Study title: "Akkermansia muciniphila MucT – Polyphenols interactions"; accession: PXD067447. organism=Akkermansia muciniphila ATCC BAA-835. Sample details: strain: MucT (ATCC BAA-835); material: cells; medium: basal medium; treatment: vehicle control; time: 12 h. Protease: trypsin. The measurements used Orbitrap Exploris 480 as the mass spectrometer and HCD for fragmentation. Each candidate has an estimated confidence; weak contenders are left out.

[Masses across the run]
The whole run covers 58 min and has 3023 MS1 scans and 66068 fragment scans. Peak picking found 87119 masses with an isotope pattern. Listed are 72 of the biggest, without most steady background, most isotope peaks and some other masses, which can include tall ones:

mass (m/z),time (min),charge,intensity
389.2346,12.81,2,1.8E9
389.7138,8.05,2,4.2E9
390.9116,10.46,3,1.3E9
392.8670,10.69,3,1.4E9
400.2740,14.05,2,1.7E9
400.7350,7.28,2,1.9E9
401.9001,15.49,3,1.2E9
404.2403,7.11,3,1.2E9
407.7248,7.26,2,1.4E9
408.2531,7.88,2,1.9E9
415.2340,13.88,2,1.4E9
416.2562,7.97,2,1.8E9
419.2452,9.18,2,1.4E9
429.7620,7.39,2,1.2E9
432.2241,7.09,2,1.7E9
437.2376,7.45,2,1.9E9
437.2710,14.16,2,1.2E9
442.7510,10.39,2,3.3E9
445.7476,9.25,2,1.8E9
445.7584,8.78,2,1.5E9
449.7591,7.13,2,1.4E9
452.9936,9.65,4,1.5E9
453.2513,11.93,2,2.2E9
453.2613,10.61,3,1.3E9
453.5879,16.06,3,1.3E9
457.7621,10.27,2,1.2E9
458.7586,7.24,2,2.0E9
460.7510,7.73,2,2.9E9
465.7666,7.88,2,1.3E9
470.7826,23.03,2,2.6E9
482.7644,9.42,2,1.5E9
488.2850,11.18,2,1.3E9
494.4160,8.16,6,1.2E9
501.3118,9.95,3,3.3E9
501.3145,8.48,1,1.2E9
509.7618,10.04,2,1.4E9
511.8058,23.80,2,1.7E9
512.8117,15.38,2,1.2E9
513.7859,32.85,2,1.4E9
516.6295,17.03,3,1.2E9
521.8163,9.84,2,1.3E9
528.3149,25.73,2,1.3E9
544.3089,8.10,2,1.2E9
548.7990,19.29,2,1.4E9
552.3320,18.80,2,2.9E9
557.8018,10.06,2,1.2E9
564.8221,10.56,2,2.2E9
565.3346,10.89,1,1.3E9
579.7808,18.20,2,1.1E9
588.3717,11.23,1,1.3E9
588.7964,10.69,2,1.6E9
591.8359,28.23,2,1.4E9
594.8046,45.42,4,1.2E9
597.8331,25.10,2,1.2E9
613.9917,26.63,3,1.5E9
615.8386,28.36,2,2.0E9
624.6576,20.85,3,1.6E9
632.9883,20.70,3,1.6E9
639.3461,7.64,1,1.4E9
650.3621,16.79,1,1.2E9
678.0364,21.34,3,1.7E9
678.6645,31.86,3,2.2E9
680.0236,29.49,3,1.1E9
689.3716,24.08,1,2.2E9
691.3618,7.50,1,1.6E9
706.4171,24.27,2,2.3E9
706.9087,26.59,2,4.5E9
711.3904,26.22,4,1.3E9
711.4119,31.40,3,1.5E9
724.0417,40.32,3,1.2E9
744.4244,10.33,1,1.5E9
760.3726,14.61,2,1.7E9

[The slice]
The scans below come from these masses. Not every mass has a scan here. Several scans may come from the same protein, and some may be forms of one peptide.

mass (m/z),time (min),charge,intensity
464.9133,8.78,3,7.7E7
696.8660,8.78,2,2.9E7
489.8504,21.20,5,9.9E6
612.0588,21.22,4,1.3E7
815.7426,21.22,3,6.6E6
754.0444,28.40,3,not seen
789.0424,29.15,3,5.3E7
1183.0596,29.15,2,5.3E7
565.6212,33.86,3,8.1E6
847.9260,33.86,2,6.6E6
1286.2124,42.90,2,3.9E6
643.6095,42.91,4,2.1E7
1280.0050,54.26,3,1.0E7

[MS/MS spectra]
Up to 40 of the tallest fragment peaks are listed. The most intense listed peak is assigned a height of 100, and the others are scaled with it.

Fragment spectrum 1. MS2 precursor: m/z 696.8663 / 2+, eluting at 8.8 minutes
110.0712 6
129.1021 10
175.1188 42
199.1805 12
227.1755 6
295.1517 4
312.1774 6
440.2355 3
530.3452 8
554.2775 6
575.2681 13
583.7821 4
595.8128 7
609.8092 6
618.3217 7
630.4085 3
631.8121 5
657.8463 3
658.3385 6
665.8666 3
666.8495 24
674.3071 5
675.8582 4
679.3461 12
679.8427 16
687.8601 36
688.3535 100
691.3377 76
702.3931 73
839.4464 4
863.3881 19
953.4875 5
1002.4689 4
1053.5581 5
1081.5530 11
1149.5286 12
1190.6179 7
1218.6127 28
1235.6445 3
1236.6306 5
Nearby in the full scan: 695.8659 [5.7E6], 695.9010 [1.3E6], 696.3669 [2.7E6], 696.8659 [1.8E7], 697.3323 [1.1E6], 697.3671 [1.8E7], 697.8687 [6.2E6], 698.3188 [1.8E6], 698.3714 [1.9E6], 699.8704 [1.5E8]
Plausible peptides:
- LIFRGDHNQHR [0.99]
From: Ribonuclease G (CXT95_07450, A0A2N8I1Y1)
Labelled peaks:
110.0712 6 immonium H
129.1021 10 none
175.1188 42 y(1)
199.1805 12 a(2)
227.1755 6 b(2)
295.1517 4 y(2)-NH3
312.1774 6 y(2)
440.2355 3 y(3)
530.3452 8 b(4)
554.2775 6 y(4)
575.2681 13 y(9)-NH3^2+
583.7821 4 y(9)^2+
595.8128 7 none
609.8092 6 b(10)^2+
618.3217 7 none
630.4085 3 none
631.8121 5 y(10)-NH3^2+
657.8463 3 none
658.3385 6 none
665.8666 3 none
666.8495 24 none
674.3071 5 y(5)-NH3
675.8582 4 none
679.3461 12 none
679.8427 16 none
687.8601 36 parent-H2O^2+
688.3535 100 parent-NH3^2+
691.3377 76 y(5)
702.3931 73 b(6)
839.4464 4 b(7)
863.3881 19 y(7)
953.4875 5 b(8)
1002.4689 4 y(8)-NH3
1053.5581 5 a(9)
1081.5530 11 b(9)
1149.5286 12 y(9)-NH3
1190.6179 7 a(10)
1218.6127 28 b(10)
1235.6445 3 none
1236.6306 5 none

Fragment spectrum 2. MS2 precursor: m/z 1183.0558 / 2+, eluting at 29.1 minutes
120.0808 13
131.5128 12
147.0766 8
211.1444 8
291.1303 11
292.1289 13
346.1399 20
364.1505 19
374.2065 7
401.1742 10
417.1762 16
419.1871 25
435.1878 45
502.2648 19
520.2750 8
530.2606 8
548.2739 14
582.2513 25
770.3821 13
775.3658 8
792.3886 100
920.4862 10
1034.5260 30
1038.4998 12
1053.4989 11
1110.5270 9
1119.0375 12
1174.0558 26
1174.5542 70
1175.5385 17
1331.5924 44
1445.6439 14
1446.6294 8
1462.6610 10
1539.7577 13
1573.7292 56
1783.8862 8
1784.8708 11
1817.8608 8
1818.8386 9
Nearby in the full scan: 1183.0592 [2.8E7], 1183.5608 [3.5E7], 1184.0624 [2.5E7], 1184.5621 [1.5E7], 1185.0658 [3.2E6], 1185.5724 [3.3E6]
Plausible peptides:
- ESFAIYDARYDNKPLYQSGQ [0.99]
From: Ribonuclease G (CXT95_07450, A0A2N8I1Y1)
Labelled peaks:
120.0808 13 immonium F
131.5128 12 none
147.0766 8 y(1)
211.1444 8 internal PL
291.1303 11 y(3)
292.1289 13 internal YQ
346.1399 20 b(3)-H2O
364.1505 19 b(3)
374.2065 7 internal PLY
401.1742 10 y(4)-H2O
417.1762 16 b(4)-H2O
419.1871 25 y(4)
435.1878 45 b(4)
502.2648 19 internal PLYQ
520.2750 8 a(5)
530.2606 8 b(5)-H2O
548.2739 14 b(5)
582.2513 25 y(5)
770.3821 13 y(13)^2+
775.3658 8 y(7)-NH3
792.3886 100 y(7)
920.4862 10 y(8)
1034.5260 30 y(9)
1038.4998 12 none
1053.4989 11 b(9)
1110.5270 9 none
1119.0375 12 none
1174.0558 26 parent-H2O^2+
1174.5542 70 parent-NH3^2+
1175.5385 17 none
1331.5924 44 b(11)
1445.6439 14 b(12)
1446.6294 8 none
1462.6610 10 none
1539.7577 13 y(13)
1573.7292 56 b(13)
1783.8862 8 none
1784.8708 11 none
1817.8608 8 y(15)
1818.8386 9 none

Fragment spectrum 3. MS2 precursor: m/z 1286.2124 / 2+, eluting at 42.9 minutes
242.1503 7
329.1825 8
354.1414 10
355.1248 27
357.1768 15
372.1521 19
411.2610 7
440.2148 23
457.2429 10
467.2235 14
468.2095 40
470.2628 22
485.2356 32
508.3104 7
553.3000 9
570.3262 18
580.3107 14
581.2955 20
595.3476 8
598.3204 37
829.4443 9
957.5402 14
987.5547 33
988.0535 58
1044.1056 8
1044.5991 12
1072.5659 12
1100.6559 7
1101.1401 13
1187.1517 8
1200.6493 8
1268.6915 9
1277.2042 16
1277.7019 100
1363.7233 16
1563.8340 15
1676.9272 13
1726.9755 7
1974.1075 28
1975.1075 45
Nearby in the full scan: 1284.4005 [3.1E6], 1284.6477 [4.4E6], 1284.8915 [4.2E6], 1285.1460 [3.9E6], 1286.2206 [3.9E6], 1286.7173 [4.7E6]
Plausible peptides:
- QAGDLLPTVITVYKDKSFSFITK [0.99]
From: Large ribosomal subunit protein uL11 (rplK, B2UQY6)
Labelled peaks:
242.1503 7 none
329.1825 8 none
354.1414 10 b(4)-H2O
355.1248 27 b(4)-NH3
357.1768 15 internal AGDL
372.1521 19 b(4)
411.2610 7 internal LPTV
440.2148 23 none
457.2429 10 a(5)
467.2235 14 b(5)-H2O
468.2095 40 b(5)-NH3
470.2628 22 none
485.2356 32 b(5)
508.3104 7 y(4)
553.3000 9 none
570.3262 18 a(6)
580.3107 14 b(6)-H2O
581.2955 20 b(6)-NH3
595.3476 8 y(5)
598.3204 37 b(6)
829.4443 9 y(7)
957.5402 14 y(8)
987.5547 33 y(17)^2+
988.0535 58 y(17)^2+ isotope
1044.1056 8 y(18)^2+
1044.5991 12 y(18)^2+ isotope
1072.5659 12 y(9)
1100.6559 7 none
1101.1401 13 none
1187.1517 8 none
1200.6493 8 y(10)
1268.6915 9 none
1277.2042 16 parent-H2O^2+
1277.7019 100 parent-NH3^2+
1363.7233 16 y(11)
1563.8340 15 y(13)
1676.9272 13 y(14)
1726.9755 7 none
1974.1075 28 y(17)
1975.1075 45 y(17) isotope

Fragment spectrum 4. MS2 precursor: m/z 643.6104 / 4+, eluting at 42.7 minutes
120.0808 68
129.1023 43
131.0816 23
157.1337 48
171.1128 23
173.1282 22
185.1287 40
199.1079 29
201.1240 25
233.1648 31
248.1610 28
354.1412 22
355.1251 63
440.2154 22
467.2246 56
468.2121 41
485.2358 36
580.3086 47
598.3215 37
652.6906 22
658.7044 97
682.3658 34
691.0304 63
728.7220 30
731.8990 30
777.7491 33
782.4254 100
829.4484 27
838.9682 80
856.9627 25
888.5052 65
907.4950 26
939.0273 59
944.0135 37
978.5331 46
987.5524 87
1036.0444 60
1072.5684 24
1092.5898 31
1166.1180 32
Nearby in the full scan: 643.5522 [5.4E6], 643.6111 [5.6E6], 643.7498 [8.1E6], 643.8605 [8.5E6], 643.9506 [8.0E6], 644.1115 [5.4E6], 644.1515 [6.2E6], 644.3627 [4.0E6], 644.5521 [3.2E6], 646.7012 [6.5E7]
Same neutral mass as scan 3, at another charge and at about the same time. The peaks in common include that scan's b(5), b(6), y(7), y(9) and y(17)^2+.
Plausible peptides:
- QAGDLLPTVITVYKDKSFSFITK [0.99]
From: Large ribosomal subunit protein uL11 (rplK, B2UQY6)
Labelled peaks:
120.0808 68 immonium F
129.1023 43 y(1)-H2O
131.0816 23 none
157.1337 48 none
171.1128 23 internal PT-CO
173.1282 22 internal TV-CO
185.1287 40 none
199.1079 29 internal PT
201.1240 25 internal TV
233.1648 31 none
248.1610 28 y(2)
354.1412 22 b(4)-H2O
355.1251 63 b(4)-NH3
440.2154 22 none
467.2246 56 b(5)-H2O
468.2121 41 b(5)-NH3
485.2358 36 b(5)
580.3086 47 b(6)-H2O
598.3215 37 b(6)
652.6906 22 none
658.7044 97 y(17)^3+
682.3658 34 y(11)^2+
691.0304 63 none
728.7220 30 none
731.8990 30 y(12)^2+
777.7491 33 none
782.4254 100 y(13)^2+
829.4484 27 y(7)
838.9682 80 y(14)^2+
856.9627 25 none
888.5052 65 y(15)^2+
907.4950 26 none
939.0273 59 y(16)^2+
944.0135 37 none
978.5331 46 none
987.5524 87 y(17)^2+
1036.0444 60 none
1072.5684 24 y(9)
1092.5898 31 b(11)-NH3
1166.1180 32 none

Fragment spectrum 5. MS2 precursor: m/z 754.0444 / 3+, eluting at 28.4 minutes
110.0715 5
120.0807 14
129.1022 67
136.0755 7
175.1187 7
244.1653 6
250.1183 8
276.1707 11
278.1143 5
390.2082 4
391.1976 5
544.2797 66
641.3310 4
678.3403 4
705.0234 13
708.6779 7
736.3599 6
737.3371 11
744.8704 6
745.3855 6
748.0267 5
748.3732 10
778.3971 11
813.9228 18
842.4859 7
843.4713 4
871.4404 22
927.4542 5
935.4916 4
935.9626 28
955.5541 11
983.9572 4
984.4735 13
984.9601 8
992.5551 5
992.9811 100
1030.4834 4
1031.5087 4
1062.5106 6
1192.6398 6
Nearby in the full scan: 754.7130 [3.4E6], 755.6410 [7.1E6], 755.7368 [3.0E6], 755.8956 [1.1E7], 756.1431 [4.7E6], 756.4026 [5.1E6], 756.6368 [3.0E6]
Plausible peptides:
- FKNEDASLLMELERQHSGR [0.90]
From: Ribonuclease G (CXT95_07450, A0A2N8I1Y1)
Labelled peaks:
110.0715 5 immonium H
120.0807 14 immonium F
129.1022 67 none
136.0755 7 none
175.1187 7 y(1)
244.1653 6 none
250.1183 8 none
276.1707 11 b(2)
278.1143 5 none
390.2082 4 b(3)
391.1976 5 none
544.2797 66 none
641.3310 4 none
678.3403 4 y(11)^2+
705.0234 13 y(18)^3+
708.6779 7 none
736.3599 6 none
737.3371 11 none
744.8704 6 none
745.3855 6 none
748.0267 5 parent-H2O^3+
748.3732 10 parent-NH3^3+
778.3971 11 y(13)^2+
813.9228 18 y(14)^2+
842.4859 7 none
843.4713 4 none
871.4404 22 y(15)^2+
927.4542 5 y(16)-NH3^2+
935.4916 4 none
935.9626 28 y(16)^2+
955.5541 11 none
983.9572 4 y(17)-H2O^2+
984.4735 13 y(17)-NH3^2+
984.9601 8 none
992.5551 5 none
992.9811 100 y(17)^2+
1030.4834 4 none
1031.5087 4 none
1062.5106 6 none
1192.6398 6 none

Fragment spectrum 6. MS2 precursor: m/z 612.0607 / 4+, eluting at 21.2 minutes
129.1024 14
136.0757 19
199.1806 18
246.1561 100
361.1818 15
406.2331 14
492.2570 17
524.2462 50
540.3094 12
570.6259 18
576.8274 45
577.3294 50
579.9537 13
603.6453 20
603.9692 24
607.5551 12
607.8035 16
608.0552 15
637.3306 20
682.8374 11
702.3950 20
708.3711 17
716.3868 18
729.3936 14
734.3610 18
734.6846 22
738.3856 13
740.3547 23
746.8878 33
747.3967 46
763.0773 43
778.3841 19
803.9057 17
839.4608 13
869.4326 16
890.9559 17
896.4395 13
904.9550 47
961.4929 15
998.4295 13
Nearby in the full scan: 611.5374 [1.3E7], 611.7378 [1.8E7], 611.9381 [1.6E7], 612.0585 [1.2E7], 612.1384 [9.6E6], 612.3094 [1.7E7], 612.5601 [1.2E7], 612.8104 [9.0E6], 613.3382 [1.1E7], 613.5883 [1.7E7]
Plausible peptides:
- LIFRGDHNQHRESFAIYDAR [0.90]
From: Ribonuclease G (CXT95_07450, A0A2N8I1Y1)
Labelled peaks:
129.1024 14 none
136.0757 19 immonium Y
199.1806 18 a(2)
246.1561 100 y(2)
361.1818 15 y(3)
406.2331 14 none
492.2570 17 none
524.2462 50 y(4)
540.3094 12 none
570.6259 18 none
576.8274 45 none
577.3294 50 none
579.9537 13 b(14)^3+
603.6453 20 b(15)^3+
603.9692 24 none
607.5551 12 parent-H2O^4+
607.8035 16 parent-NH3^4+
608.0552 15 parent-NH3^4+ isotope
637.3306 20 y(5)
682.8374 11 y(11)^2+
702.3950 20 b(6)
708.3711 17 y(6)
716.3868 18 none
729.3936 14 none
734.3610 18 none
734.6846 22 none
738.3856 13 none
740.3547 23 y(18)^3+
746.8878 33 none
747.3967 46 none
763.0773 43 none
778.3841 19 none
803.9057 17 none
839.4608 13 b(7)
869.4326 16 b(14)^2+
890.9559 17 none
896.4395 13 b(15)-NH3^2+
904.9550 47 b(15)^2+
961.4929 15 b(16)^2+
998.4295 13 none

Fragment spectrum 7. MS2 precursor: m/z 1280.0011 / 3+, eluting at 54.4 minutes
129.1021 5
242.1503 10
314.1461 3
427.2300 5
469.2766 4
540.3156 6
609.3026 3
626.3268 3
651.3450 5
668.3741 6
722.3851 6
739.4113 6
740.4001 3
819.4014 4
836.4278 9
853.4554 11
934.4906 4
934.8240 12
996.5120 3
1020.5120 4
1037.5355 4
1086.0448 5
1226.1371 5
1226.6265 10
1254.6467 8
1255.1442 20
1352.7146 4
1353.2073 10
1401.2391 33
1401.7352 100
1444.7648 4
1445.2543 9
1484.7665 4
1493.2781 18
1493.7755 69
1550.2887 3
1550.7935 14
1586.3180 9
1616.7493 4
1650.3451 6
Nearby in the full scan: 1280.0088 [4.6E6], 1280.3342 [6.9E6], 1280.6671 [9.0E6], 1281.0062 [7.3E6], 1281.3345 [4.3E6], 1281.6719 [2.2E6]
Plausible peptides:
- LQINAGAANPSPPVGPALGQAGVNIMAFCKEFNAATQK(ac) [0.55]
- LQINAGAANPSPPVGPALGQAGVNIMAFCK(ac)EFNAATQK [0.35]
The doubt is over which residue is modified.
From: Large ribosomal subunit protein uL11 (rplK, B2UQY6)
Labelled peaks for the first candidate:
129.1021 5 none
242.1503 10 b(2)
314.1461 3 internal NAGA
427.2300 5 internal QINA
469.2766 4 b(4)
540.3156 6 b(5)
609.3026 3 none
626.3268 3 none
651.3450 5 b(7)-NH3
668.3741 6 b(7)
722.3851 6 b(8)-NH3
739.4113 6 b(8)
740.4001 3 none
819.4014 4 none
836.4278 9 b(9)-NH3
853.4554 11 b(9)
934.4906 4 none
934.8240 12 none
996.5120 3 none
1020.5120 4 b(11)-NH3
1037.5355 4 b(11)
1086.0448 5 none
1226.1371 5 none
1226.6265 10 none
1254.6467 8 y(24)^2+
1255.1442 20 y(24)^2+ isotope
1352.7146 4 none
1353.2073 10 none
1401.2391 33 none
1401.7352 100 none
1444.7648 4 b(30)^2+
1445.2543 9 b(30)^2+ isotope
1484.7665 4 b(16)
1493.2781 18 y(29)^2+
1493.7755 69 none
1550.2887 3 y(30)^2+
1550.7935 14 none
1586.3180 9 none
1616.7493 4 none
1650.3451 6 none

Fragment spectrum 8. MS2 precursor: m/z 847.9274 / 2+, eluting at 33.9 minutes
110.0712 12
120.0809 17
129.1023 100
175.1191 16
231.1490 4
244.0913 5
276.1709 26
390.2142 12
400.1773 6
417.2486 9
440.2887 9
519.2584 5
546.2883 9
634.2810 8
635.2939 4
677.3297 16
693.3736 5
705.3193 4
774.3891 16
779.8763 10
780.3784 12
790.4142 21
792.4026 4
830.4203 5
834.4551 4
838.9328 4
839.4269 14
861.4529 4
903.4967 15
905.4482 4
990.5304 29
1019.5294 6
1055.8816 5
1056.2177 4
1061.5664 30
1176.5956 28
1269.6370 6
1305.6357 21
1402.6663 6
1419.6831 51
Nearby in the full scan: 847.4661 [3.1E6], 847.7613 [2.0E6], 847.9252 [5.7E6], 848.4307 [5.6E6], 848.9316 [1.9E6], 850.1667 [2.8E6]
Compared with scan 5, this peptide measures about 565.27 Da lighter. Shared peaks include scan 5's b(2), b(3) and y(1).
Plausible peptides:
- FKNEDASLLMELER [0.99]
From: Ribonuclease G (CXT95_07450, A0A2N8I1Y1)
Labelled peaks:
110.0712 12 none
120.0809 17 immonium F
129.1023 100 none
175.1191 16 y(1)
231.1490 4 none
244.0913 5 internal NE
276.1709 26 b(2)
390.2142 12 b(3)
400.1773 6 none
417.2486 9 y(3)
440.2887 9 none
519.2584 5 b(4)
546.2883 9 y(4)
634.2810 8 b(5)
635.2939 4 none
677.3297 16 y(5)
693.3736 5 none
705.3193 4 b(6)
774.3891 16 y(13)^2+
779.8763 10 none
780.3784 12 none
790.4142 21 y(6)
792.4026 4 none
830.4203 5 none
834.4551 4 none
838.9328 4 none
839.4269 14 none
861.4529 4 none
903.4967 15 y(7)
905.4482 4 none
990.5304 29 y(8)
1019.5294 6 none
1055.8816 5 none
1056.2177 4 none
1061.5664 30 y(9)
1176.5956 28 y(10)
1269.6370 6 none
1305.6357 21 y(11)
1402.6663 6 none
1419.6831 51 y(12)

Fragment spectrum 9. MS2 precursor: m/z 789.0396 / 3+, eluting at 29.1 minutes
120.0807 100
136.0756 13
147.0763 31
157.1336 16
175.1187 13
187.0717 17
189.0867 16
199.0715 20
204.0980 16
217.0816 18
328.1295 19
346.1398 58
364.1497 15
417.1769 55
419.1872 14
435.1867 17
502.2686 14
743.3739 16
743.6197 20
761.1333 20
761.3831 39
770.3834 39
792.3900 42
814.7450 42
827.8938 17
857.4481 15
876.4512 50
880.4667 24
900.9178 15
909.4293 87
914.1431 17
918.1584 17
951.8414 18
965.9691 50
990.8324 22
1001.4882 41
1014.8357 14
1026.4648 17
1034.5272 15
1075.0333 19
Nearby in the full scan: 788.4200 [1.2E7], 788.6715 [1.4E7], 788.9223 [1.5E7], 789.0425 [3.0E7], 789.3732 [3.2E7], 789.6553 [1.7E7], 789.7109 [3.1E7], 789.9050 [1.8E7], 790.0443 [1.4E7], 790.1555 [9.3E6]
Same neutral mass as scan 2, at another charge and at about the same time. Shared peaks include that scan's b(3), b(4), y(1), y(4), y(7), y(9) and y(13)^2+.
Plausible peptides:
- ESFAIYDARYDNKPLYQSGQ [0.99]
From: Ribonuclease G (CXT95_07450, A0A2N8I1Y1)
Labelled peaks:
120.0807 100 immonium F
136.0756 13 immonium Y
147.0763 31 y(1)
157.1336 16 none
175.1187 13 none
187.0717 17 y(2)-NH3
189.0867 16 a(2)
199.0715 20 b(2)-H2O
204.0980 16 y(2)
217.0816 18 b(2)
328.1295 19 none
346.1398 58 b(3)-H2O
364.1497 15 b(3)
417.1769 55 b(4)-H2O
419.1872 14 y(4)
435.1867 17 b(4)
502.2686 14 internal PLYQ
743.3739 16 none
743.6197 20 none
761.1333 20 none
761.3831 39 y(13)-H2O^2+
770.3834 39 y(13)^2+
792.3900 42 y(7)
814.7450 42 none
827.8938 17 y(14)^2+
857.4481 15 none
876.4512 50 none
880.4667 24 none
900.9178 15 y(15)-NH3^2+
909.4293 87 y(15)^2+
914.1431 17 none
918.1584 17 none
951.8414 18 none
965.9691 50 y(16)^2+
990.8324 22 none
1001.4882 41 y(17)^2+
1014.8357 14 none
1026.4648 17 none
1034.5272 15 y(9)
1075.0333 19 y(18)^2+

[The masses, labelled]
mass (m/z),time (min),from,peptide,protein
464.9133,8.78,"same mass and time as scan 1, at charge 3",LIFRGDHNQHR,Ribonuclease G (A0A2N8I1Y1)
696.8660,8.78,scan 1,LIFRGDHNQHR,Ribonuclease G (A0A2N8I1Y1)
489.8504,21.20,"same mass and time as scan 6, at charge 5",LIFRGDHNQHRESFAIYDAR,Ribonuclease G (A0A2N8I1Y1)
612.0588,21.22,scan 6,LIFRGDHNQHRESFAIYDAR,Ribonuclease G (A0A2N8I1Y1)
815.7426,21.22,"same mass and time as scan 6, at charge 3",LIFRGDHNQHRESFAIYDAR,Ribonuclease G (A0A2N8I1Y1)
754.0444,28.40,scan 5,FKNEDASLLMELERQHSGR,Ribonuclease G (A0A2N8I1Y1)
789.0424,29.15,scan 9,ESFAIYDARYDNKPLYQSGQ,Ribonuclease G (A0A2N8I1Y1)
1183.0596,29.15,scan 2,ESFAIYDARYDNKPLYQSGQ,Ribonuclease G (A0A2N8I1Y1)
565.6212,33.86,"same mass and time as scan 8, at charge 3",FKNEDASLLMELER,Ribonuclease G (A0A2N8I1Y1)
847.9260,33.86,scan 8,FKNEDASLLMELER,Ribonuclease G (A0A2N8I1Y1)
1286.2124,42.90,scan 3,QAGDLLPTVITVYKDKSFSFITK,rplK
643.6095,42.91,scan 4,QAGDLLPTVITVYKDKSFSFITK,rplK
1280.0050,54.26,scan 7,LQINAGAANPSPPVGPALGQAGVNIMAFCKEFNAATQK(ac) (site uncertain),rplK

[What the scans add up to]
- Scans 1, 2, 5, 6, 8 and 9: 5 peptides of Ribonuclease G (CXT95_07450, A0A2N8I1Y1). These scans cover residues 482-531 of its 531 residues.
- Scans 3, 4 and 7: 2 peptides of Large ribosomal subunit protein uL11 (rplK, B2UQY6). These scans cover residues 11-71 of its 142 residues.